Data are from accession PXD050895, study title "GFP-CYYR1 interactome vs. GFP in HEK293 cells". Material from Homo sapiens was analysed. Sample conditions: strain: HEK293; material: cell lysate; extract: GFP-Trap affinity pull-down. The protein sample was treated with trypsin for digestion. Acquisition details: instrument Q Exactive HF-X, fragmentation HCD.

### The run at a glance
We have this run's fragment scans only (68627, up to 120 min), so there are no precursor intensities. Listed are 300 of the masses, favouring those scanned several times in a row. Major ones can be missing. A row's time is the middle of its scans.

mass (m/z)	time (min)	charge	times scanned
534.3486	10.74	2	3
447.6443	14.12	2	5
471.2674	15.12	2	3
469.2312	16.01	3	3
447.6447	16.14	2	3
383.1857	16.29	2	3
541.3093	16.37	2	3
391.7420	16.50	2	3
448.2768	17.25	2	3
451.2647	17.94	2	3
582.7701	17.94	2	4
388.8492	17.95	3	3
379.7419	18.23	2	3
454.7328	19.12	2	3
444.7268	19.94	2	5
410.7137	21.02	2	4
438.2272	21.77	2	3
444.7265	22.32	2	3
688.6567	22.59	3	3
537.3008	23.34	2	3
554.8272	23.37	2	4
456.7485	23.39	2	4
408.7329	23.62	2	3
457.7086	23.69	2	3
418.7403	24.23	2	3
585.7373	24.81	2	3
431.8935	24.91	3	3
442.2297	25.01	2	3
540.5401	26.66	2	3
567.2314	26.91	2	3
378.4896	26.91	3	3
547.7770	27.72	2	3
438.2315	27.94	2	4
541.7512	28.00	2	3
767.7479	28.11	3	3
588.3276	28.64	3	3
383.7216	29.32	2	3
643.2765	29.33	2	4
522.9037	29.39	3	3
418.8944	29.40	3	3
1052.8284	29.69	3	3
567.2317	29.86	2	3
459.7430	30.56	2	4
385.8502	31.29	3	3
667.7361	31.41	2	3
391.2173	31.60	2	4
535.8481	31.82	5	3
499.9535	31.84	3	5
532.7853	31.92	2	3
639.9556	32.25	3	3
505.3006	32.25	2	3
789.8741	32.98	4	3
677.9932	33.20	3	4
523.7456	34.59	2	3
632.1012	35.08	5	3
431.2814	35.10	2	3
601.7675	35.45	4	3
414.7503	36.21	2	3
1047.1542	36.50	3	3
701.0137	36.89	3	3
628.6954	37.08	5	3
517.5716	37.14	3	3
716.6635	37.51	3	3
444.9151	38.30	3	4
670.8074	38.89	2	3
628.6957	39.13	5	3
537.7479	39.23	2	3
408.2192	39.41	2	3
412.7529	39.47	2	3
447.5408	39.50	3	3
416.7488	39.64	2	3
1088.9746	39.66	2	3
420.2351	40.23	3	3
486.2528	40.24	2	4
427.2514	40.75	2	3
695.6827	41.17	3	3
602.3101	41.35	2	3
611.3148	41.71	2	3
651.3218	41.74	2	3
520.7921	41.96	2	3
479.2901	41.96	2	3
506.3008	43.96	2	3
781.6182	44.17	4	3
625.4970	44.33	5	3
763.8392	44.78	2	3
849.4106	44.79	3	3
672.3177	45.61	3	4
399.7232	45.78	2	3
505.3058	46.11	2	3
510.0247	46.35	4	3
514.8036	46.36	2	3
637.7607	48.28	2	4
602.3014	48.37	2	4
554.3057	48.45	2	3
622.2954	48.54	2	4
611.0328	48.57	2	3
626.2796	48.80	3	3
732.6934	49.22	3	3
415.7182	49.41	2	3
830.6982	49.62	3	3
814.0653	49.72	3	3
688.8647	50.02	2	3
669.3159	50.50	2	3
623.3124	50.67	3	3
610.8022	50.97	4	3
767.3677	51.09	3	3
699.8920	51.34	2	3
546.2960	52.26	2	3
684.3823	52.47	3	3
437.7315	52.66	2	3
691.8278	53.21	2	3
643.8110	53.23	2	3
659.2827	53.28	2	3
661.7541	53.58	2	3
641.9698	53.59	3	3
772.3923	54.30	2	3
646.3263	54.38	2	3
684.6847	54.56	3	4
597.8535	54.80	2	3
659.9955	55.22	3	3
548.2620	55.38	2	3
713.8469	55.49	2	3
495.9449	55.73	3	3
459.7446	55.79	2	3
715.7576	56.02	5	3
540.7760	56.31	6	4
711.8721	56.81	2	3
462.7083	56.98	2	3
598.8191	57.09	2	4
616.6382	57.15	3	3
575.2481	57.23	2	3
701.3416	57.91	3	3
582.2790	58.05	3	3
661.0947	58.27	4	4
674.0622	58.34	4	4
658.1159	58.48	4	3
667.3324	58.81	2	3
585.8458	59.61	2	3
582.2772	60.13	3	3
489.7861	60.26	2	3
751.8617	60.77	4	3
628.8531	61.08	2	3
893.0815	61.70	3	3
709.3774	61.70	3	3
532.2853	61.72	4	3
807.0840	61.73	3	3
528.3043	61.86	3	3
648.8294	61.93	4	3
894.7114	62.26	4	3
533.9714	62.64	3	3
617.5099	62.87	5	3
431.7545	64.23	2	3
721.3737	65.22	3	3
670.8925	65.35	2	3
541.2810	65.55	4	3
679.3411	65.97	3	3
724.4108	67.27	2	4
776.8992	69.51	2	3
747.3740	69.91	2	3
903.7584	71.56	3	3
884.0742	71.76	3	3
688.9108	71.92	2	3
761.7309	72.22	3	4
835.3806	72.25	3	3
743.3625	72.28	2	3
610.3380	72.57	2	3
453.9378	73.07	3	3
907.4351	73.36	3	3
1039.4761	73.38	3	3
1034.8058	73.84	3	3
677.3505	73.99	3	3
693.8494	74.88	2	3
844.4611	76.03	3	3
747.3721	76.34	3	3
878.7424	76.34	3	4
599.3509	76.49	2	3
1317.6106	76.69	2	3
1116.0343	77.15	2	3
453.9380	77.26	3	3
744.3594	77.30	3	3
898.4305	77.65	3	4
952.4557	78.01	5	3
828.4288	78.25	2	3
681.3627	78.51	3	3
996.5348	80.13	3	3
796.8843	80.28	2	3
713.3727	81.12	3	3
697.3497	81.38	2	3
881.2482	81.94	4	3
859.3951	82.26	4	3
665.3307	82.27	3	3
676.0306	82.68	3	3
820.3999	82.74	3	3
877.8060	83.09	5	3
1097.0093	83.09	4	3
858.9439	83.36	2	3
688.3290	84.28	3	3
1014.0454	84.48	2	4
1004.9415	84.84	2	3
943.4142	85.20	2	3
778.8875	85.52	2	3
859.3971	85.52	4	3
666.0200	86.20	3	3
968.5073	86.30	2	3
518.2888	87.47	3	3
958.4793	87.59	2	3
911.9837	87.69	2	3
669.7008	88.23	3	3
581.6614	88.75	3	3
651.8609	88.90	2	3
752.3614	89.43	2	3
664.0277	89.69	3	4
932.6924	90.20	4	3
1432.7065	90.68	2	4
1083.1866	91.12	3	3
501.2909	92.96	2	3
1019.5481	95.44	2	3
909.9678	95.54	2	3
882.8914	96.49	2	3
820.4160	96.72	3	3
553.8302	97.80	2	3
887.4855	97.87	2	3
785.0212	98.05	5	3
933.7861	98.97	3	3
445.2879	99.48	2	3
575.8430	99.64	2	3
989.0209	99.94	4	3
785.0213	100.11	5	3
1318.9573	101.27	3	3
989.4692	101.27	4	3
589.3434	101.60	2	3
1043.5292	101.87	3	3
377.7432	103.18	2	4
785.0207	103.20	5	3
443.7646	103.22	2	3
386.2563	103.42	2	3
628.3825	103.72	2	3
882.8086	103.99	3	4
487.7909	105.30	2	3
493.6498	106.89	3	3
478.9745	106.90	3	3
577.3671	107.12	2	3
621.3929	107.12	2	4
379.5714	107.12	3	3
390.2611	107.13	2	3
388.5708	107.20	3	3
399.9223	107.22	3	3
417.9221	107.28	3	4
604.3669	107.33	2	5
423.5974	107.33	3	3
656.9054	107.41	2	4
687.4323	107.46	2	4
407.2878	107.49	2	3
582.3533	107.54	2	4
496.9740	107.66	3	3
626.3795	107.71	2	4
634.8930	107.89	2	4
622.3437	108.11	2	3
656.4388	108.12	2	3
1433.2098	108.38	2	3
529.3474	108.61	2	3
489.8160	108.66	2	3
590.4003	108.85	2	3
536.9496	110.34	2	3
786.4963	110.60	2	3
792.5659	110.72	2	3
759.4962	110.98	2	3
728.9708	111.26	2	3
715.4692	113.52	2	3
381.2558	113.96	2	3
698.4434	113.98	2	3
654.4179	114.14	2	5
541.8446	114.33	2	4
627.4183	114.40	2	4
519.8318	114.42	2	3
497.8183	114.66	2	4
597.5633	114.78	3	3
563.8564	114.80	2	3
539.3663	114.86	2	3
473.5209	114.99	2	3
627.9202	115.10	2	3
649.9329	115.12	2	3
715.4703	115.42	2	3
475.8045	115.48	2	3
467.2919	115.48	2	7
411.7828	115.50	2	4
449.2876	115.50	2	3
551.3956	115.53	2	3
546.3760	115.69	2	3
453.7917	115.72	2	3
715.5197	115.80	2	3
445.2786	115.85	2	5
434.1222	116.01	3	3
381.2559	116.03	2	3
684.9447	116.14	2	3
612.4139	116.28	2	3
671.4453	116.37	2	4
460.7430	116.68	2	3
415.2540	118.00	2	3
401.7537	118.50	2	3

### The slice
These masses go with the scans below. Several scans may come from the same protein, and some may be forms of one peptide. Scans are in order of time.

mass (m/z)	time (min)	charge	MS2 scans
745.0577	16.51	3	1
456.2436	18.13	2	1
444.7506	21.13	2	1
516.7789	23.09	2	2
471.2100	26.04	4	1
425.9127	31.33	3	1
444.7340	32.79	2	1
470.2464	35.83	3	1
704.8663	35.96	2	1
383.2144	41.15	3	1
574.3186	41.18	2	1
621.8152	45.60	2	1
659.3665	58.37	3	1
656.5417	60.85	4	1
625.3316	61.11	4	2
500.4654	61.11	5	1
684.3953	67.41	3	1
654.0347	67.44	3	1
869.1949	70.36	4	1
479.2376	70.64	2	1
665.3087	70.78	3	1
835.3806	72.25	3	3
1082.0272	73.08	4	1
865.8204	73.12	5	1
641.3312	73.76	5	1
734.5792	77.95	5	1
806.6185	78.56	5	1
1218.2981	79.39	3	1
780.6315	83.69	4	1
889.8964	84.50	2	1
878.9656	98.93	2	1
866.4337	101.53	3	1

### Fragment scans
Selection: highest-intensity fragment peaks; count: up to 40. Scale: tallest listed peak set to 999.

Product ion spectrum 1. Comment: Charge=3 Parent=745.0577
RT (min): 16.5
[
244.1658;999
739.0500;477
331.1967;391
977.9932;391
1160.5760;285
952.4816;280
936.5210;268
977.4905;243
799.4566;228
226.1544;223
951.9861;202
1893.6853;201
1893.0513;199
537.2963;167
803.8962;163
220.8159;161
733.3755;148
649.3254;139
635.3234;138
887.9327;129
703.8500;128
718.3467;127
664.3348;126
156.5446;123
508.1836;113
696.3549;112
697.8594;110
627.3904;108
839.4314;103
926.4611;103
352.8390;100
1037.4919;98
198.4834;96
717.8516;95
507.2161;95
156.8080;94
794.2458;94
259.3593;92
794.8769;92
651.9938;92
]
Peak identities:
ion	m/z
y(2)	244.1658
y(3)	331.1967
y(6)	627.3904
y(8)	799.4566
y(9)	936.5210
y(10)++	537.2963
y(13)++	697.8594
b(8)	839.4314
b(9)	926.4611
b(11)	1160.5760
b(12)++	649.3254
b(13)++	717.8516
b(15)++	803.8962
b(17)++	887.9327
b(18)++	951.9861
y(2)-H2O	226.1544
b(15)-H2O++	794.8769
precursor-H2O+++	739.0500
b(13)++ isotope	718.3467
b(18)++ isotope	952.4816
Assignment: QLGRPASESPHHHTAPAKSPK (probable)
From: Cystathionine beta-synthase (CBS, P35520)

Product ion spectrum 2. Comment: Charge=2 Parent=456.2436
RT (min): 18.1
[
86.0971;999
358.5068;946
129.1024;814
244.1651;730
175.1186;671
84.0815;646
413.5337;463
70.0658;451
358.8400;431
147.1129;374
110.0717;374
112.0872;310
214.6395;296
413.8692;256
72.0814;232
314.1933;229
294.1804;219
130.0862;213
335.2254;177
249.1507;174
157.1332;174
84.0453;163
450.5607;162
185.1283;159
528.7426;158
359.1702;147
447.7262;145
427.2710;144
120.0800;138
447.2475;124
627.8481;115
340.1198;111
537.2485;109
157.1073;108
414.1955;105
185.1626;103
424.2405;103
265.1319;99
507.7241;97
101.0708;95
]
Peak identities: nothing assigned
Assignment: unassigned

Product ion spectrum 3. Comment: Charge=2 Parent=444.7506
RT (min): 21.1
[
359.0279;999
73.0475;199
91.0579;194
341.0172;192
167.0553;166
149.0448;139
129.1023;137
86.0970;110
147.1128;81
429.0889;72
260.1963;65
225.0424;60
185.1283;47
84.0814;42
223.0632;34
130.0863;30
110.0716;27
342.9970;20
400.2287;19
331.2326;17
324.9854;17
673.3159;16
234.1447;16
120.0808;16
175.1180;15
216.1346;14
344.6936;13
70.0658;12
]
Peak identities:
ion	m/z
y(1)	147.1128
y(2)	234.1447
b(2)	185.1283
y(1)-H2O	129.1023
y(1)-NH3	130.0863
y(2)-H2O	216.1346
immonium K-NH3	84.0814
immonium L/I	86.0970
immonium H	110.0716
immonium F	120.0808
Assignment: IAHSVFSK (uncertain)
From: Long-chain fatty acid transport protein 1 (SLC27A1, Q6PCB7), if the peptide is right

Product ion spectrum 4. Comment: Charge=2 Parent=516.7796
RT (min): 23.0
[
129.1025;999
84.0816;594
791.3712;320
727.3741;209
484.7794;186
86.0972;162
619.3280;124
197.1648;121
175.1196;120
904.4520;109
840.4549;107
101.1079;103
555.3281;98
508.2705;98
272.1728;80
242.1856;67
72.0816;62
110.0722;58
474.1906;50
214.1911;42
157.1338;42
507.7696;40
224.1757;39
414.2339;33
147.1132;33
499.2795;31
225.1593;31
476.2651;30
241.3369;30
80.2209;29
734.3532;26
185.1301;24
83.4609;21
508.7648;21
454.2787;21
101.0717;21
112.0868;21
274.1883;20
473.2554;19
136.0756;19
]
Peak identities:
ion	m/z
y(1)	175.1196
y(2)	274.1883
y(5)	619.3280
y(6)	734.3532
y(7)	791.3712
y(8)	904.4520
b(2)	242.1856
b(4)	414.2339
y(4)-CH4SO	454.2787
y(5)-CH4SO	555.3281
y(7)-CH4SO	727.3741
y(8)-CH4SO	840.4549
b(2)-H2O	224.1757
b(2)-NH3	225.1593
a(1)	101.1079
a(2)	214.1911
precursor-CH4SO++	484.7794
precursor-H2O++	507.7696
precursor-NH3++	508.2705
immonium V	72.0816
immonium K-NH3	84.0816
immonium L/I	86.0972
immonium R-NH3	112.0868
Assignment: KIGDTPM[Oxidation]VR (secure)
From: Cystathionine beta-synthase (CBS, P35520)

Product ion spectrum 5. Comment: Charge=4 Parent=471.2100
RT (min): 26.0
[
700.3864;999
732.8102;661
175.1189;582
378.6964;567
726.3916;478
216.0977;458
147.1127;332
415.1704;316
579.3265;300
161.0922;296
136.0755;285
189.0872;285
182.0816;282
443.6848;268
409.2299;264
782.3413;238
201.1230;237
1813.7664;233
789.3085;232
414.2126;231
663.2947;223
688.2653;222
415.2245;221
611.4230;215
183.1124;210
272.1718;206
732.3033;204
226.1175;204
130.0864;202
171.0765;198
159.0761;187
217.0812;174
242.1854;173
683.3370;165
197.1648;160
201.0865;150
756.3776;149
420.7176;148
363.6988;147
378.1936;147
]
Peak identities:
ion	m/z
y(1)	175.1189
y(3)	409.2299
y(5)	688.2653
y(6)	789.3085
y(7)++	443.6848
Assignment: PSETPQAEVGPTGC[Cysteinyl]PHR (uncertain)
From: Cystathionine beta-synthase (CBS, P35520), if the peptide is right

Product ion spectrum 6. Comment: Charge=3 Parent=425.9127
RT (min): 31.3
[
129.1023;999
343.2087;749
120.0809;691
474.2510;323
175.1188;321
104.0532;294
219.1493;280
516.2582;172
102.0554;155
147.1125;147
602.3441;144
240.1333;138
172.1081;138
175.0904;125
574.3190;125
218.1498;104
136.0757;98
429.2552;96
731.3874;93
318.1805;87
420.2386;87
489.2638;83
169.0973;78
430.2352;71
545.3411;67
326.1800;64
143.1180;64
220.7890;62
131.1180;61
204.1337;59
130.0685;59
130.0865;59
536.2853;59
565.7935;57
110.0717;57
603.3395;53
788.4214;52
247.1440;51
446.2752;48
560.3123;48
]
Peak identities:
ion	m/z
y(1)	175.1188
y(3)	343.2087
y(3)++	172.1081
y(4)	474.2510
y(5)	602.3441
y(6)	731.3874
y(8)++	489.2638
y(10)++	574.3190
b(4)	446.2752
b(5)	545.3411
y(3)-NH3	326.1800
b(2)-NH3	169.0973
precursor-NH3+++	420.2386
internal-FV-CO	219.1493
internal-FV	247.1440
internal-GLF	318.1805
immonium E	102.0554
immonium M	104.0532
immonium F	120.0809
Assignment: KGLFVEKMPAR (secure)
From: Ubiquitin carboxyl-terminal hydrolase 24 (USP24, Q9UPU5)

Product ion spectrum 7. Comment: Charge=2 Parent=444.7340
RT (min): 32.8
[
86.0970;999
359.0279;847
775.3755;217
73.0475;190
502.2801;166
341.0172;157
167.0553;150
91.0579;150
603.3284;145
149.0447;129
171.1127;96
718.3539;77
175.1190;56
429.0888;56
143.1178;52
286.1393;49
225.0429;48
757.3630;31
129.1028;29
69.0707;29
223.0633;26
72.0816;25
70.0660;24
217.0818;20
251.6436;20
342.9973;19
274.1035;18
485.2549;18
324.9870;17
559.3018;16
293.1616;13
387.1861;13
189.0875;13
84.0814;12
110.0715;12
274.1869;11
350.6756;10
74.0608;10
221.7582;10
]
Peak identities:
ion	m/z
y(1)	175.1190
y(2)	274.1869
y(4)	502.2801
y(4)++	251.6436
y(5)	603.3284
y(6)	718.3539
y(7)	775.3755
b(2)	171.1127
b(3)	286.1393
b(4)	387.1861
y(4)-NH3	485.2549
y(5)-H2O++	293.1616
y(6)-H2O++	350.6756
y(7)-H2O	757.3630
a(2)	143.1178
internal-DT-CO	189.0875
internal-DT	217.0818
internal-GDT	274.1035
immonium P	70.0660
immonium V	72.0816
immonium T	74.0608
immonium L/I	86.0970
Assignment: IGDTPMVR (secure)
From: Cystathionine beta-synthase (CBS, P35520)

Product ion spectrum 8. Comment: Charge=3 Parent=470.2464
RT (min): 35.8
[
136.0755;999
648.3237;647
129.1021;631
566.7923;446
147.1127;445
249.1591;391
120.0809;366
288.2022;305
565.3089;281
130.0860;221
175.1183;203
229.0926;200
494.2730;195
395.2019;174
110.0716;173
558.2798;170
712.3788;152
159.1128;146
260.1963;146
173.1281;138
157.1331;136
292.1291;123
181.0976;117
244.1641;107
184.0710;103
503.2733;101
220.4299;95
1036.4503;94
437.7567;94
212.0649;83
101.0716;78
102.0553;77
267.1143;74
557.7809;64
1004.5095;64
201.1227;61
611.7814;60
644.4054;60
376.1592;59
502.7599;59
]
Peak identities:
ion	m/z
y(1)	147.1127
y(2)	260.1963
y(8)	1004.5095
y(8)++	502.7599
y(9)++	566.7923
y(10)++	648.3237
y(1)-H2O	129.1021
y(1)-NH3	130.0860
y(9)-H2O++	557.7809
y(9)-NH3++	558.2798
a(2)	249.1591
internal-YQ	292.1291
immonium Q	101.0716
immonium E	102.0553
immonium Y	136.0755
Assignment: IYQMVRDENLK (secure)
From: Ubiquitin carboxyl-terminal hydrolase 24 (USP24, Q9UPU5)
Probable second peptide in the scan: NNFAVGYR, 2+, precursor 470.74. Ions: y(1) 175.1183, b(2) 229.0926, b(3) 376.1592, y(3) 395.2019, y(4) 494.2730, y(5) 565.3089, y(6) 712.3788

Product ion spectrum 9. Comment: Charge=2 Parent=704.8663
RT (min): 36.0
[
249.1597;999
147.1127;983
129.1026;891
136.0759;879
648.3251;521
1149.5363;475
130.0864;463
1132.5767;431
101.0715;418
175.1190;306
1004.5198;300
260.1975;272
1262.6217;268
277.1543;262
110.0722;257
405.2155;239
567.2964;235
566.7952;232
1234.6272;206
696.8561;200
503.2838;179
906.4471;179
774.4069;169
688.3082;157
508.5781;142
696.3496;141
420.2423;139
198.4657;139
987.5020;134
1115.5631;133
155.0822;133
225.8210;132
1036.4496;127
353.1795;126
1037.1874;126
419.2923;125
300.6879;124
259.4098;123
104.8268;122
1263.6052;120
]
Same neutral mass as scan 8, at another charge and at about the same time. Recurring here: that scan's y(1), y(2), y(8), y(9)++ and y(10)++.
Peak identities:
ion	m/z
y(1)	147.1127
y(2)	260.1975
y(4)	503.2838
y(6)	774.4069
y(8)	1004.5198
y(9)	1132.5767
y(9)++	566.7952
y(10)++	648.3251
b(2)	277.1543
b(3)	405.2155
b(7)	906.4471
b(9)	1149.5363
b(10)	1262.6217
y(1)-H2O	129.1026
y(1)-NH3	130.0864
y(8)-NH3	987.5020
y(9)-NH3	1115.5631
a(2)	249.1597
a(10)	1234.6272
precursor-NH3++	696.3496
immonium Q	101.0715
immonium Y	136.0759
y(9)++ isotope	567.2964
precursor-NH3++ isotope	696.8561
Assignment: IYQMVRDENLK (secure)
From: Ubiquitin carboxyl-terminal hydrolase 24 (USP24, Q9UPU5)

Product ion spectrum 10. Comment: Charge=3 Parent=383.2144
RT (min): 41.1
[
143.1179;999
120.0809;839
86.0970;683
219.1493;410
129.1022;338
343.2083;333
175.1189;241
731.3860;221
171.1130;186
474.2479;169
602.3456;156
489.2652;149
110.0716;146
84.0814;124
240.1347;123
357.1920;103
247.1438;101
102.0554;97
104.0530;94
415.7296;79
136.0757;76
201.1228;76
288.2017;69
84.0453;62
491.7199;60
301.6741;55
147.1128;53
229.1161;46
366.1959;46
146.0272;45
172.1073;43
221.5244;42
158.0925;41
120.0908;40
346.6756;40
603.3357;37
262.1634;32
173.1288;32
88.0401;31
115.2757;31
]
Against scan 6, the neutral mass is about 128.09 Da lighter. The peaks in common include that scan's y(1), y(3), y(3)++, y(4), y(5), y(6) and y(8)++.
Peak identities:
ion	m/z
y(1)	175.1189
y(3)	343.2083
y(3)++	172.1073
y(4)	474.2479
y(5)	602.3456
y(5)++	301.6741
y(6)	731.3860
y(6)++	366.1959
y(7)++	415.7296
y(8)++	489.2652
b(2)	171.1130
y(1)-NH3	158.0925
y(4)-NH3++	229.1161
y(6)-H2O++	357.1920
a(2)	143.1179
internal-FV-CO	219.1493
internal-FV	247.1438
immonium E-H2O	84.0453
immonium K-NH3	84.0814
immonium L/I	86.0970
immonium E	102.0554
immonium M	104.0530
immonium F	120.0809
Assignment: GLFVEKMPAR (secure)
From: Ubiquitin carboxyl-terminal hydrolase 24 (USP24, Q9UPU5)

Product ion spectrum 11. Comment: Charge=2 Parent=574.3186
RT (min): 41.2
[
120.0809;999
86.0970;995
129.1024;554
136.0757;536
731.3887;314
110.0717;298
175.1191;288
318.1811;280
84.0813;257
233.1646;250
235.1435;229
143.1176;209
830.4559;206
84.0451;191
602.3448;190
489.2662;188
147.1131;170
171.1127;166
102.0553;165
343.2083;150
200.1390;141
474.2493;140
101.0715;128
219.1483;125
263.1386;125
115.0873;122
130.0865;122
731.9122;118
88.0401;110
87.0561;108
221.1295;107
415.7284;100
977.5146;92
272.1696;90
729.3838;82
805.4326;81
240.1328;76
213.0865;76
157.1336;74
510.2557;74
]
The same neutral mass as scan 10, at another charge and at about the same time. Shared peaks include scan 10's b(2), y(1), y(3), y(4), y(5), y(6), y(7)++ and y(8)++.
Peak identities:
ion	m/z
y(1)	175.1191
y(3)	343.2083
y(4)	474.2493
y(5)	602.3448
y(6)	731.3887
y(7)	830.4559
y(7)++	415.7284
y(8)++	489.2662
b(2)	171.1127
b(3)	318.1811
b(7)	805.4326
a(2)	143.1176
immonium E-H2O	84.0451
immonium K-NH3	84.0813
immonium L/I	86.0970
immonium E	102.0553
immonium F	120.0809
Assignment: GLFVEKMPAR (secure)
From: Ubiquitin carboxyl-terminal hydrolase 24 (USP24, Q9UPU5)

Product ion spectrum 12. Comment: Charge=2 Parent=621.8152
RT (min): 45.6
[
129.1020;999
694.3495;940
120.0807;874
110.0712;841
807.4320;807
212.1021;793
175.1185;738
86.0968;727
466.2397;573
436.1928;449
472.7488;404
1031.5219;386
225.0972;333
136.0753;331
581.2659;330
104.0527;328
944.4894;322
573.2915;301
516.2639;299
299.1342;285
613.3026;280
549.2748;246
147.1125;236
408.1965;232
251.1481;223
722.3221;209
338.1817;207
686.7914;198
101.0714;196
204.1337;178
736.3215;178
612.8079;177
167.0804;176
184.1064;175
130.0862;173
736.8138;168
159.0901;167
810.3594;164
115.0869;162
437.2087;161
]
Peak identities:
ion	m/z
y(1)	175.1185
y(2)	338.1817
y(3)	466.2397
y(4)	581.2659
y(5)	694.3495
y(6)	807.4320
y(7)	944.4894
y(7)++	472.7488
y(8)	1031.5219
y(8)++	516.2639
y(9)++	573.2915
b(2)	212.1021
b(3)	299.1342
b(4)	436.1928
b(5)	549.2748
a(2)	184.1064
a(4)	408.1965
precursor-H2O++	612.8079
precursor-NH3++	613.3026
internal-SH	225.0972
internal-HI	251.1481
immonium L/I	86.0968
immonium Q	101.0714
immonium H	110.0712
immonium Y	136.0753
Assignment: PNSHILDQYR (secure)
From: Cystathionine beta-synthase (CBS, P35520)

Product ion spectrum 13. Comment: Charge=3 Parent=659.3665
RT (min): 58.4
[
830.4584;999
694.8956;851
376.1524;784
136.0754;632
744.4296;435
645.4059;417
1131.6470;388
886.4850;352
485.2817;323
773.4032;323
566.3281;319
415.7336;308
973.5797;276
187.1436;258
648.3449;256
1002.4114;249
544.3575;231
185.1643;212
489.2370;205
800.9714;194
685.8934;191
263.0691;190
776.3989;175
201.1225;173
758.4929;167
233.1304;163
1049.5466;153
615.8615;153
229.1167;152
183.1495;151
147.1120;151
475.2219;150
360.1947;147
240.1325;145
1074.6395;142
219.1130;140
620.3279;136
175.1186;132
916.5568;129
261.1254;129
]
Peak identities:
ion	m/z
y(1)	147.1120
y(5)	544.3575
y(6)	645.4059
y(7)	758.4929
y(9)	916.5568
y(10)	973.5797
y(12)	1131.6470
y(12)++	566.3281
y(13)++	615.8615
y(15)++	694.8956
y(16)++	744.4296
y(17)++	800.9714
b(2)	229.1167
b(3)	376.1524
b(4)	489.2370
y(15)-H2O++	685.8934
a(2)	201.1225
internal-M[Oxidation]L-CO	233.1304
internal-M[Oxidation]L	261.1254
internal-DM[Oxidation]	263.0691
internal-M[Oxidation]LV	360.1947
internal-DM[Oxidation]LV	475.2219
Assignment: LDM[Oxidation]LVASVGTGGTITGIARK (secure)
From: Cystathionine beta-synthase (CBS, P35520)

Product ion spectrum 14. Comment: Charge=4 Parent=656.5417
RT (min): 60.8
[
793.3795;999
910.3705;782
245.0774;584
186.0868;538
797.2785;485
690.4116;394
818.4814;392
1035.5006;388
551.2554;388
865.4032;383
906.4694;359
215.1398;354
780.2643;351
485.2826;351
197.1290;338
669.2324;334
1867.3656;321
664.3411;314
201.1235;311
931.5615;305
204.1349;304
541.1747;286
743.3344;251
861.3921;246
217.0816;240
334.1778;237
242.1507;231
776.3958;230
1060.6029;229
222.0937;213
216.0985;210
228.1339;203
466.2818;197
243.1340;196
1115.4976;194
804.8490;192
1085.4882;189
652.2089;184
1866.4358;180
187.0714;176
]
Peak identities:
ion	m/z
y(2)	204.1349
y(4)	541.1747
y(5)	669.2324
y(6)	797.2785
y(7)	910.3705
b(2)	186.0868
y(5)-NH3	652.2089
y(6)-NH3	780.2643
Assignment: NASNPLAHYDTTADEILQQC[Cysteinyl]DGK (uncertain)
From: Cystathionine beta-synthase (CBS, P35520), if the peptide is right

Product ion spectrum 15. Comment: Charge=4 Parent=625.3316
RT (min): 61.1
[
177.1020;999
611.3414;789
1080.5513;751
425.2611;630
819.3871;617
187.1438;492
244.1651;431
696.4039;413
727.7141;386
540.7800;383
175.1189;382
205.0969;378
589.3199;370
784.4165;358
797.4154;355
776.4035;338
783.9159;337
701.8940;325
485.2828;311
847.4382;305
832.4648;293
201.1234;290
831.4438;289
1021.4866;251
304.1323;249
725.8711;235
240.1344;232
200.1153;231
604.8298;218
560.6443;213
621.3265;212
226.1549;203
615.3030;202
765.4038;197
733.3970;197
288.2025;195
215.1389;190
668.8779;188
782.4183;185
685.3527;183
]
Peak identities:
ion	m/z
y(1)	175.1189
y(2)	288.2025
y(3)	425.2611
y(4)	611.3414
y(5)	797.4154
y(7)	1080.5513
y(7)++	540.7800
y(8)++	604.8298
y(9)++	668.8779
y(10)++	733.3970
y(11)++	783.9159
y(12)+++	560.6443
y(16)+++	727.7141
y(17)+++	765.4038
b(2)	205.0969
b(7)	819.3871
a(2)	177.1020
internal-LT-CO	187.1438
internal-LT	215.1389
internal-KP	226.1549
y(11)++ isotope	784.4165
Assignment: GFLKEEDLTEKKPWWWHLR (secure)
From: Cystathionine beta-synthase (CBS, P35520)

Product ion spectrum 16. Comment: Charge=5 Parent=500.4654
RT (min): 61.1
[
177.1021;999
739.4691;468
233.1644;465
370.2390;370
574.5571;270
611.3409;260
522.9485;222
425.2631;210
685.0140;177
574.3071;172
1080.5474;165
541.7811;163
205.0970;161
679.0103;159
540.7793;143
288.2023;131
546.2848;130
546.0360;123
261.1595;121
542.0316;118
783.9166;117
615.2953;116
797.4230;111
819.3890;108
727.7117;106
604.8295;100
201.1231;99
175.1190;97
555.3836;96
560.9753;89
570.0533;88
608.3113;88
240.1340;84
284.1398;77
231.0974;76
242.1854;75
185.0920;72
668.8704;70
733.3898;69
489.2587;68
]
Same neutral mass as scan 15, at another charge and at about the same time. The peaks in common include that scan's y(5), y(7), y(7)++, y(8)++, y(9)++, y(10)++, y(11)++ and y(16)+++.
Peak identities:
ion	m/z
y(1)	175.1190
y(2)	288.2023
y(3)	425.2631
y(4)	611.3409
y(5)	797.4230
y(7)	1080.5474
y(7)++	540.7793
y(8)++	604.8295
y(9)++	668.8704
y(10)++	733.3898
y(10)+++	489.2587
y(11)++	783.9166
y(11)+++	522.9485
y(15)+++	685.0140
y(16)+++	727.7117
b(2)	205.0970
b(7)	819.3890
a(2)	177.1021
internal-TE	231.0974
internal-FL-CO	233.1644
internal-LK	242.1854
internal-FL	261.1595
internal-PW	284.1398
Assignment: GFLKEEDLTEKKPWWWHLR (secure)
From: Cystathionine beta-synthase (CBS, P35520)

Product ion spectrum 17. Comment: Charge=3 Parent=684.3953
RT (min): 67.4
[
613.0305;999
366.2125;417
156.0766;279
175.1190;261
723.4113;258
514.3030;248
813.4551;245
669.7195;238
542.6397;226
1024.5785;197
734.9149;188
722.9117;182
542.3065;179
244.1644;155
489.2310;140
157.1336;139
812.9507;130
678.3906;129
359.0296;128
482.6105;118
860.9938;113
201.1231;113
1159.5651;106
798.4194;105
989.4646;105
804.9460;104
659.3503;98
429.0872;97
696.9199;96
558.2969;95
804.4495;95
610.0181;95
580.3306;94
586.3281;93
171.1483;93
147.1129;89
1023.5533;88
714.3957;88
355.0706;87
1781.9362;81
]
Peak identities:
ion	m/z
y(1)	175.1190
y(5)	558.2969
y(6)	659.3503
y(9)++	514.3030
y(14)++	734.9149
y(17)+++	613.0305
b(10)	1024.5785
b(13)++	696.9199
y(7)-NH3	798.4194
y(15)-NH3++	804.4495
y(16)-NH3++	860.9938
precursor-H2O+++	678.3906
y(15)-NH3++ isotope	804.9460
Assignment: VDVLRALGAEIVRTPTNAR (probable)
From: Cystathionine beta-synthase (CBS, P35520)

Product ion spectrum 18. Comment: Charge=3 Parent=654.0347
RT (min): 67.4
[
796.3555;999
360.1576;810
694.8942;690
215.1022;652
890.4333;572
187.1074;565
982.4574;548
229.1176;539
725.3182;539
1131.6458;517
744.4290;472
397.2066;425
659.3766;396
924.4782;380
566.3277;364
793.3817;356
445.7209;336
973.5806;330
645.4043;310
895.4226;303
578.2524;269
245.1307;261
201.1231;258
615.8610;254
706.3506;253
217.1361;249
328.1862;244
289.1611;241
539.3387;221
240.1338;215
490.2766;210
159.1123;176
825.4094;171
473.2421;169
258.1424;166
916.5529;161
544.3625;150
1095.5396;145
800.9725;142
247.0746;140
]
Compared with scan 13, this peptide measures about 16.00 Da lighter. Shared peaks include scan 13's y(9), y(10), y(12), y(12)++, y(13)++, y(15)++, y(16)++ and y(17)++. Shifted by that mass: scan 13's b(3) to 360.1576, b(4) to 473.2421.
Peak identities:
ion	m/z
y(6)	645.4043
y(9)	916.5529
y(10)	973.5806
y(12)	1131.6458
y(12)++	566.3277
y(13)++	615.8610
y(14)++	659.3766
y(15)++	694.8942
y(16)++	744.4290
y(17)++	800.9725
b(2)	229.1176
b(3)	360.1576
b(4)	473.2421
a(2)	201.1231
internal-VAS-H2O	240.1338
internal-VAS	258.1424
Assignment: LDMLVASVGTGGTITGIARK (secure)
From: Cystathionine beta-synthase (CBS, P35520)
Probable second peptide in the scan: GDTLSHTLVFPSSEAFPR, 3+, precursor 654.33. Ions: y(4) 490.2766, y(6) 706.3506, y(7) 793.3817, b(8) 825.4094, y(8) 890.4333, b(9) 924.4782

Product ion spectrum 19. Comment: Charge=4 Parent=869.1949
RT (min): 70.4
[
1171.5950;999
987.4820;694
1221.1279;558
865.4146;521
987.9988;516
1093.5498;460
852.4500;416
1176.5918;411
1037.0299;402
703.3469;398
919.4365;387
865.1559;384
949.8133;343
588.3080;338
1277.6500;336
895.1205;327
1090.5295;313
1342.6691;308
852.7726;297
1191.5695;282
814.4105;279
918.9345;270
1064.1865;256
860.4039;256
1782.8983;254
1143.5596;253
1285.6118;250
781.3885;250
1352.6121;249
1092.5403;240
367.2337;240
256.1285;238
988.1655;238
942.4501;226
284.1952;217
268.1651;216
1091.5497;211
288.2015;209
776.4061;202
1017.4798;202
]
Peak identities:
ion	m/z
y(8)	1091.5497
y(10)	1285.6118
y(16)++	918.9345
y(17)++	987.4820
y(19)++	1093.5498
y(21)++	1171.5950
y(21)+++	781.3885
y(22)++	1221.1279
y(22)+++	814.4105
y(23)++	1277.6500
y(24)+++	895.1205
y(28)+++	1064.1865
b(3)	284.1952
b(4)-H2O	367.2337
y(16)++ isotope	919.4365
Assignment: VALTENYELVGVIVHSGQAHAGHYYSFIKDR (probable)
From: Ubiquitin carboxyl-terminal hydrolase 24 (USP24, Q9UPU5)

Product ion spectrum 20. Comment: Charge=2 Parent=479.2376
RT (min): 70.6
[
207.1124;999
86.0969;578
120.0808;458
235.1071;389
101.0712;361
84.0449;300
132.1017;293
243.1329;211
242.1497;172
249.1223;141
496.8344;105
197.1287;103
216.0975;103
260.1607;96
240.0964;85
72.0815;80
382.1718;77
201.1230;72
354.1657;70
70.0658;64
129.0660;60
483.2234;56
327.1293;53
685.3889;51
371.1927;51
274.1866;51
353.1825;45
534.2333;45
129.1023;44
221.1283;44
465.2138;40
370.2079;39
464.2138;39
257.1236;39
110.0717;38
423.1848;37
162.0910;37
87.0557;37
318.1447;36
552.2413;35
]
Peak identities:
ion	m/z
y(1)	132.1017
y(2)	260.1607
b(2)	235.1071
b(3)	382.1718
b(4)	483.2234
y(2)-H2O	242.1497
y(2)-NH3	243.1329
y(3)-H2O	370.2079
y(3)-NH3	371.1927
b(4)-H2O	465.2138
b(5)-H2O	552.2413
a(2)	207.1124
internal-SQ	216.0975
internal-FT-CO	221.1283
internal-FT	249.1223
internal-QQ	257.1236
internal-FTSQ	464.2138
immonium Q-NH3	84.0449
immonium L/I	86.0969
immonium Q	101.0712
immonium F	120.0808
Assignment: SFFTSQQL (probable)
From: Ferrochelatase, mitochondrial (FECH, P22830)

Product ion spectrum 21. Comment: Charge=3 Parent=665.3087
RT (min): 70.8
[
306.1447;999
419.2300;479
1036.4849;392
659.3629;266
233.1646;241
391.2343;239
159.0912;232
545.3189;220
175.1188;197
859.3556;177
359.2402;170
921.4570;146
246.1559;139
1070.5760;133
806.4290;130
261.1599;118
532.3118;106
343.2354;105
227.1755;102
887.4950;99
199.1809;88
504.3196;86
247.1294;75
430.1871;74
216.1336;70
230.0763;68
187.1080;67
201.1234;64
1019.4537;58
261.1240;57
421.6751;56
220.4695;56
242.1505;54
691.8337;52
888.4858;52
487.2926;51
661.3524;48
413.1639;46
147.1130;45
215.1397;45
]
Peak identities:
ion	m/z
y(1)	175.1188
y(2)	246.1559
y(3)	359.2402
y(4)	545.3189
y(5)	659.3629
y(6)	806.4290
y(7)	921.4570
y(8)	1036.4849
b(2)	216.1336
b(7)++	430.1871
y(8)-NH3	1019.4537
b(7)-NH3++	421.6751
immonium W	159.0912
Assignment: SKNNWNDVDDFNWLAR (secure)
From: Tubulin-specific chaperone C (TBCC, Q15814)

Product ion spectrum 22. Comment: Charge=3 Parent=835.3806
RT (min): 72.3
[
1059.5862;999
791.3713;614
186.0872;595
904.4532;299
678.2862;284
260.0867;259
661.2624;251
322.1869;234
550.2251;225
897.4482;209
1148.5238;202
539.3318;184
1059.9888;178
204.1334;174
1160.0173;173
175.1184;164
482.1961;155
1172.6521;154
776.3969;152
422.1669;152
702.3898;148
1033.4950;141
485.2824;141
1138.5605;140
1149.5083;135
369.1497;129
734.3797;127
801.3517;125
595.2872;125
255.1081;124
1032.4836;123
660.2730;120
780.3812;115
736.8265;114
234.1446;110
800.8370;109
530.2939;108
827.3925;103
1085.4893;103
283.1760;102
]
Peak identities:
ion	m/z
y(2)	204.1334
y(4)	422.1669
y(5)	550.2251
y(6)	678.2862
y(7)	791.3713
y(8)	904.4532
y(9)	1033.4950
y(10)	1148.5238
y(21)++	1160.0173
b(2)	186.0872
b(15)++	800.8370
y(6)-H2O	660.2730
y(6)-NH3	661.2624
b(3)-H2O	255.1081
b(4)-H2O	369.1497
internal-LAH	322.1869
Assignment: NASNPLAHYDTTADEILQQCDGK (probable)
From: Cystathionine beta-synthase (CBS, P35520)

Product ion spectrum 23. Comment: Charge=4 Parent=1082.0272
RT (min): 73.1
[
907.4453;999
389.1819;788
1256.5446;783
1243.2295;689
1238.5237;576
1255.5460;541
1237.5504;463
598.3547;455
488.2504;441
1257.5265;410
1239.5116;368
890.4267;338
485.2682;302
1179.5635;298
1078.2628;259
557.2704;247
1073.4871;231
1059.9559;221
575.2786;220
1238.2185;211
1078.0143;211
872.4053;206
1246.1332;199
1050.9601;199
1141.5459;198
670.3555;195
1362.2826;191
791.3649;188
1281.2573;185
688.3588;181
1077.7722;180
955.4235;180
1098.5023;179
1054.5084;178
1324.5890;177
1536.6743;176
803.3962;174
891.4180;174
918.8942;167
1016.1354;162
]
Peak identities:
ion	m/z
y(7)	791.3649
y(14)	1536.6743
y(16)++	918.8942
y(33)+++	1243.2295
b(4)	485.2682
b(5)	598.3547
y(19)-NH3++	1050.9601
precursor-NH3++++	1077.7722
precursor-NH3++++ isotope	1078.0143
precursor-NH3++++ 2nd isotope	1078.2628
Assignment: LKNEIPNSHILDQYRNASNPLAHYDTTADEILQQCDGK (uncertain)
From: Cystathionine beta-synthase (CBS, P35520), if the peptide is right

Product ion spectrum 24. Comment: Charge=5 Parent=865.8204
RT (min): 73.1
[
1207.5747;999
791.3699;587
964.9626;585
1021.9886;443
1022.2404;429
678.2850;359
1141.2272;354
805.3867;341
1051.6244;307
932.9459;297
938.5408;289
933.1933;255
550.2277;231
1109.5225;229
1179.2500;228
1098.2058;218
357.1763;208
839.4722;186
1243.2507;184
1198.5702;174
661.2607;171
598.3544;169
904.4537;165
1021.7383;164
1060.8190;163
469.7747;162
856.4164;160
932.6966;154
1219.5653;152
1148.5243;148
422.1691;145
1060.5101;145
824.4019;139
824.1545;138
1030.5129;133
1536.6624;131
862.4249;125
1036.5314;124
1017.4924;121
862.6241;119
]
Compared with scan 22, the neutral mass is about 1820.95 Da heavier. Shared peaks include scan 22's y(4), y(5), y(6), y(7), y(8) and y(10).
Peak identities:
ion	m/z
y(4)	422.1691
y(5)	550.2277
y(6)	678.2850
y(7)	791.3699
y(8)	904.4537
y(10)	1148.5243
y(11)	1219.5653
y(33)+++	1243.2507
b(5)	598.3544
b(29)+++	1098.2058
y(6)-NH3	661.2607
precursor-NH3^5	862.4249
internal-NEI	357.1763
precursor-NH3^5 isotope	862.6241
Assignment: LKNEIPNSHILDQYRNASNPLAHYDTTADEILQQCDGK (probable)
From: Cystathionine beta-synthase (CBS, P35520)

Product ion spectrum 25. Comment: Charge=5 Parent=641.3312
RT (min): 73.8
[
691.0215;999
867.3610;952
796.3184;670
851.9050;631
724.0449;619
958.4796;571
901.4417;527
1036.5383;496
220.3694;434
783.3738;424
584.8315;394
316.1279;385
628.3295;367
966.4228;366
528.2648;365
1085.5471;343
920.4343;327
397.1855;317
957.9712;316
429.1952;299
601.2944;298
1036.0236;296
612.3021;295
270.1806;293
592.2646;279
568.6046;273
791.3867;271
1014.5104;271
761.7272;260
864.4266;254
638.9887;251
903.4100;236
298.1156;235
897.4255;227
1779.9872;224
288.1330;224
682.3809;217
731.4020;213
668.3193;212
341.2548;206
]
Relative to scan 19, the neutral mass is about 271.13 Da lighter. Shifted by that mass, divided by the ion's charge: scan 19's y(16)++ to 783.3738 (y(14)++ here), y(17)++ to 851.9050 (y(15)++ here), y(19)++ to 957.9712 (y(17)++ here), y(21)++ to 1036.0236 (y(19)++ here), y(21)+++ to 691.0215 (y(19)+++ here).
Peak identities:
ion	m/z
y(8)	1014.5104
y(9)	1085.5471
y(14)++	783.3738
y(15)++	851.9050
y(16)++	901.4417
y(16)+++	601.2944
y(17)++	957.9712
y(17)+++	638.9887
y(19)++	1036.0236
y(19)+++	691.0215
y(20)+++	724.0449
y(21)+++	761.7272
b(6)	628.3295
b(7)	791.3867
b(8)	920.4343
b(8)-NH3	903.4100
internal-LVG	270.1806
y(17)++ isotope	958.4796
Assignment: VALTENYELVGVIVHSGQAHAGHYYSFIK (probable)
From: Ubiquitin carboxyl-terminal hydrolase 24 (USP24, Q9UPU5)

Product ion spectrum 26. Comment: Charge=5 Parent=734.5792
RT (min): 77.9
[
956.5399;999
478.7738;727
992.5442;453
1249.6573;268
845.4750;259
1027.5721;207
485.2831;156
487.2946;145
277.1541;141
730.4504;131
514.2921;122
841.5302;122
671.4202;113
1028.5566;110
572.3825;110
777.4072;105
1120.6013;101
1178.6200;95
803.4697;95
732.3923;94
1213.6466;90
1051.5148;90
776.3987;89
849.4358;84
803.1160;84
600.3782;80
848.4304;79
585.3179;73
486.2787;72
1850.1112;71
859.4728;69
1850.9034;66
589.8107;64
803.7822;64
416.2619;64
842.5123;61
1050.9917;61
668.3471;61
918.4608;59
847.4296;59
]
Peak identities:
ion	m/z
y(4)	416.2619
y(5)	487.2946
y(6)	600.3782
y(7)	671.4202
y(9)	841.5302
b(19)++	1050.9917
Assignment: M[Oxidation]IEDAERDGTLKPGDTIIEPTSGNTGIGLALAAAVR (uncertain)
From: Cystathionine beta-synthase (CBS, P35520), if the peptide is right

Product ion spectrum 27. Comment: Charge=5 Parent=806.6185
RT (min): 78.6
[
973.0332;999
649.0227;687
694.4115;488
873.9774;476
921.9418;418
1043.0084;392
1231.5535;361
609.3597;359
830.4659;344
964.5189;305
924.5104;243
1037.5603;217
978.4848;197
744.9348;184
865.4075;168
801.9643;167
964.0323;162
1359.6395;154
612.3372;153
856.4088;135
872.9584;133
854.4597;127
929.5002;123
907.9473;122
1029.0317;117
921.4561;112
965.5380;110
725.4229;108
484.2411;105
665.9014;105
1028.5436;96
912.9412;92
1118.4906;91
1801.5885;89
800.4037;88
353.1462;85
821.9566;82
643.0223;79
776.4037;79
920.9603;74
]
Peak identities:
ion	m/z
y(12)++	609.3597
y(13)++	665.9014
y(14)++	694.4115
y(15)++	744.9348
y(16)++	801.9643
y(17)++	830.4659
y(18)++	873.9774
y(19)++	924.5104
y(20)++	973.0332
y(20)+++	649.0227
y(21)++	1037.5603
b(10)	1118.4906
b(11)	1231.5535
b(12)	1359.6395
b(16)++	865.4075
b(17)++	921.9418
b(18)++	978.4848
b(19)++	1043.0084
y(17)-NH3++	821.9566
y(20)-H2O++	964.0323
y(20)-NH3++	964.5189
y(21)-H2O++	1028.5436
y(21)-NH3++	1029.0317
b(16)-H2O++	856.4088
b(17)-H2O++	912.9412
internal-PGDTI	484.2411
Assignment: MIEDAERDGTLKPGDTIIEPTSGNTGIGLALAAAVRGYR (probable)
From: Cystathionine beta-synthase (CBS, P35520)

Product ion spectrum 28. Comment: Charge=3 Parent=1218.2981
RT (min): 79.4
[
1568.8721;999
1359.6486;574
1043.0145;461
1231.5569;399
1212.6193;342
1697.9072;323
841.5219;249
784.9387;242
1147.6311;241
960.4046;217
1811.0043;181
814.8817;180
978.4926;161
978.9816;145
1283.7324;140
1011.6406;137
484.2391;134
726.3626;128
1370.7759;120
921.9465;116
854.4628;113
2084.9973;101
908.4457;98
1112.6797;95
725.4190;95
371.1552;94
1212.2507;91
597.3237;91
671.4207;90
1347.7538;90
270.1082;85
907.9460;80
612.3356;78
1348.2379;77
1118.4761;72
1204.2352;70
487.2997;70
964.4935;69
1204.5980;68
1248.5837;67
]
Relative to scan 27, the neutral mass is about 376.18 Da lighter. Shared peaks include that scan's b(10), b(11), b(12), b(17)++, b(18)++ and b(19)++. Shifted by that mass, divided by the ion's charge: that scan's y(20)++ to 784.9387 (y(17)++ here).
Peak identities:
ion	m/z
y(5)	487.2997
y(7)	671.4207
y(9)	841.5219
y(11)	1011.6406
y(12)	1112.6797
y(14)	1283.7324
y(15)	1370.7759
y(17)	1568.8721
y(17)++	784.9387
y(18)	1697.9072
y(19)	1811.0043
y(24)++	1147.6311
b(8)	960.4046
b(10)	1118.4761
b(11)	1231.5569
b(12)	1359.6486
b(15)++	814.8817
b(17)++	921.9465
b(18)++	978.4926
b(19)	2084.9973
b(19)++	1043.0145
precursor-NH3+++	1212.6193
internal-PGD	270.1082
internal-PGDT	371.1552
internal-PGDTI	484.2391
internal-PGDTII	597.3237
Assignment: MIEDAERDGTLKPGDTIIEPTSGNTGIGLALAAAVR (probable)
From: Cystathionine beta-synthase (CBS, P35520)

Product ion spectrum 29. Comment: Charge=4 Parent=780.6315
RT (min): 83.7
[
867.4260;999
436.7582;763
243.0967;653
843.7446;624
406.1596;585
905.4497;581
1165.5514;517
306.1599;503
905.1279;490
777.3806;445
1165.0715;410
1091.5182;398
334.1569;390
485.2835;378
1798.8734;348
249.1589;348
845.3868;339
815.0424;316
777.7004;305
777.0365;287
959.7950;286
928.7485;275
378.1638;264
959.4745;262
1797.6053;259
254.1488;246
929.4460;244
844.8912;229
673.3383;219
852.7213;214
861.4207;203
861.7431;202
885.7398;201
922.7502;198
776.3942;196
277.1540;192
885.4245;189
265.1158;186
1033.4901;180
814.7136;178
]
Peak identities: nothing assigned
Assignment: no reliable match

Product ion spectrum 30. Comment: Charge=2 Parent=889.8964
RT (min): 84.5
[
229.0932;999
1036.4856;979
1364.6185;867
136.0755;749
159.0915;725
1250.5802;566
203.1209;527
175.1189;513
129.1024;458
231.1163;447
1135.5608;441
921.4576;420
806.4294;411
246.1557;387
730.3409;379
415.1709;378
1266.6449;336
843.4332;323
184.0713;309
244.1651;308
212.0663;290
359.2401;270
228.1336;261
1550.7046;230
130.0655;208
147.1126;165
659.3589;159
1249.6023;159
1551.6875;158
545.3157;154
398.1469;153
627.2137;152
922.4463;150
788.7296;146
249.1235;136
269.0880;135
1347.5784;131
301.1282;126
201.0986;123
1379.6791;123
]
Against scan 21, the neutral mass is about 215.13 Da lighter. Shared peaks include that scan's y(1), y(2), y(3), y(4), y(5), y(6), y(7) and y(8).
Peak identities:
ion	m/z
y(1)	175.1189
y(2)	246.1557
y(3)	359.2401
y(4)	545.3157
y(5)	659.3589
y(6)	806.4294
y(7)	921.4576
y(8)	1036.4856
y(9)	1135.5608
y(10)	1250.5802
y(11)	1364.6185
y(12)	1550.7046
b(2)	229.0932
b(3)	415.1709
b(2)-NH3	212.0663
b(3)-NH3	398.1469
b(5)-NH3	627.2137
a(2)	201.0986
internal-NW	301.1282
immonium W	159.0915
Assignment: NNWNDVDDFNWLAR (secure)
From: Tubulin-specific chaperone C (TBCC, Q15814)

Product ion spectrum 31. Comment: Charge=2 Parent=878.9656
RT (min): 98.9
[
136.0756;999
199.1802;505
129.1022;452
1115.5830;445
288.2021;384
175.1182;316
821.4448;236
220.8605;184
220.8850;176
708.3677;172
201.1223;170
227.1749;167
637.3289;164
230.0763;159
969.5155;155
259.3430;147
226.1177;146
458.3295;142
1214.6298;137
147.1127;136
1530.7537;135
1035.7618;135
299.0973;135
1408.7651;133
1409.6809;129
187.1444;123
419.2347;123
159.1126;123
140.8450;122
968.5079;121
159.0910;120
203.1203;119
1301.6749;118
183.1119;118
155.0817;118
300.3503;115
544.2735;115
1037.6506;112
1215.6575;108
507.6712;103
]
Peak identities:
ion	m/z
y(1)	175.1182
y(2)	288.2021
y(5)	637.3289
y(6)	708.3677
y(7)	821.4448
y(8)	968.5079
y(9)	1115.5830
y(11)	1301.6749
y(13)	1530.7537
b(2)	227.1749
a(2)	199.1802
internal-ND	230.0763
immonium Y	136.0756
Assignment: LINDSVFFLAAYDLR (secure)
From: Tubulin-specific chaperone C (TBCC, Q15814)

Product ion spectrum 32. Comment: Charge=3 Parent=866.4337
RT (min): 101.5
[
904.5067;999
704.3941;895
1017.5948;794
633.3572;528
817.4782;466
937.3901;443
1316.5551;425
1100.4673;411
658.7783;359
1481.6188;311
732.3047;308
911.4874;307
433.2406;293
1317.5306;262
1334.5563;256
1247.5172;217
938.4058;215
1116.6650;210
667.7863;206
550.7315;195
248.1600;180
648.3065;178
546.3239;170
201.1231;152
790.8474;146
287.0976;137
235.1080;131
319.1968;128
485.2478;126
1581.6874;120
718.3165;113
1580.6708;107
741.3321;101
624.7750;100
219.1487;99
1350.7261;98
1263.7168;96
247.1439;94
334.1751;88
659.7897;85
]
Peak identities:
ion	m/z
y(2)	248.1600
y(3)	319.1968
y(4)	433.2406
y(5)	546.3239
y(6)	633.3572
y(7)	704.3941
y(8)	817.4782
y(9)	904.5067
y(10)	1017.5948
y(11)	1116.6650
y(12)	1263.7168
b(4)	485.2478
b(5)	648.3065
b(8)	937.3901
b(9)	1100.4673
b(9)++	550.7315
b(10)	1247.5172
b(11)	1334.5563
b(11)++	667.7863
b(12)	1481.6188
b(12)++	741.3321
b(13)	1580.6708
b(13)++	790.8474
b(6)-NH3	718.3165
b(11)-H2O	1316.5551
b(11)-NH3	1317.5306
b(11)-H2O++	658.7783
b(12)-H2O++	732.3047
internal-LS	201.1231
internal-FV-CO	219.1487
internal-FS	235.1080
internal-FV	247.1439
internal-SFV	334.1751
b(13) isotope	1581.6874
Assignment: NRDVYSSDYFSFVLSLASLNATK (secure)
From: Ubiquitin carboxyl-terminal hydrolase 24 (USP24, Q9UPU5)

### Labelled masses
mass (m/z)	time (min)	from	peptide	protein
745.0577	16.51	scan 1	QLGRPASESPHHHTAPAKSPK	CBS
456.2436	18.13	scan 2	unknown	-
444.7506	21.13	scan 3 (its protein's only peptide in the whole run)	IAHSVFSK (uncertain)	SLC27A1, if the peptide is right (rests on one peptide)
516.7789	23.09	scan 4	KIGDTPM[Oxidation]VR	CBS
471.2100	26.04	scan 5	PSETPQAEVGPTGC[Cysteinyl]PHR (only a guess)	CBS, if the peptide is right
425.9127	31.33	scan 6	KGLFVEKMPAR	USP24
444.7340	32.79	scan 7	IGDTPMVR	CBS
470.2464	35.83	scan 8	IYQMVRDENLK	USP24
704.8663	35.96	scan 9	IYQMVRDENLK	USP24
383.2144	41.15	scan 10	GLFVEKMPAR	USP24
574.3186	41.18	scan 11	GLFVEKMPAR	USP24
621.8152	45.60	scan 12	PNSHILDQYR	CBS
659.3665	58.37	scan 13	LDM[Oxidation]LVASVGTGGTITGIARK	CBS
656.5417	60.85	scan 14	NASNPLAHYDTTADEILQQC[Cysteinyl]DGK (only a guess)	CBS, if the peptide is right
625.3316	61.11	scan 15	GFLKEEDLTEKKPWWWHLR	CBS
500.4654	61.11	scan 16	GFLKEEDLTEKKPWWWHLR	CBS
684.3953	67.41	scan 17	VDVLRALGAEIVRTPTNAR	CBS
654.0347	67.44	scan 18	LDMLVASVGTGGTITGIARK	CBS
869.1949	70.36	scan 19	VALTENYELVGVIVHSGQAHAGHYYSFIKDR	USP24
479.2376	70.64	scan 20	SFFTSQQL	FECH
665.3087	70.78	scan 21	SKNNWNDVDDFNWLAR	TBCC
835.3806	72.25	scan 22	NASNPLAHYDTTADEILQQCDGK	CBS
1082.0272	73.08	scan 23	LKNEIPNSHILDQYRNASNPLAHYDTTADEILQQCDGK (uncertain)	CBS, if the peptide is right
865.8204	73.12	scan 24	LKNEIPNSHILDQYRNASNPLAHYDTTADEILQQCDGK	CBS
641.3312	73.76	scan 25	VALTENYELVGVIVHSGQAHAGHYYSFIK	USP24
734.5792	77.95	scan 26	M[Oxidation]IEDAERDGTLKPGDTIIEPTSGNTGIGLALAAAVR (uncertain)	CBS, if the peptide is right
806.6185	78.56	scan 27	MIEDAERDGTLKPGDTIIEPTSGNTGIGLALAAAVRGYR	CBS
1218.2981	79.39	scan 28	MIEDAERDGTLKPGDTIIEPTSGNTGIGLALAAAVR	CBS
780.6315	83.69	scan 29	unknown	-
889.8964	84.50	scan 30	NNWNDVDDFNWLAR	TBCC
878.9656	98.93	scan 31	LINDSVFFLAAYDLR	TBCC
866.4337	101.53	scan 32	NRDVYSSDYFSFVLSLASLNATK	USP24

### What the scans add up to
- Scans 1, 4, 7, 12, 13, 15, 16, 17, 18, 22, 24, 27 and 28: 11 peptides of Cystathionine beta-synthase (CBS, P35520). These scans cover residues 55-75, 83-91, 126-164, 178-196, 210-267 and 395-413 of its 551 residues. Scans 5, 14, 23 and 26 may belong here too.
- Scans 6, 8, 9, 10, 11, 19, 25 and 32: 6 peptides of Ubiquitin carboxyl-terminal hydrolase 24 (USP24, Q9UPU5). These scans cover residues 1948-1978, 2105-2126 and 2130-2152 of its 2620 residues.
- Scans 21, 30 and 31: 3 peptides of Tubulin-specific chaperone C (TBCC, Q15814). These scans cover residues 97-111 and 311-326 of its 346 residues.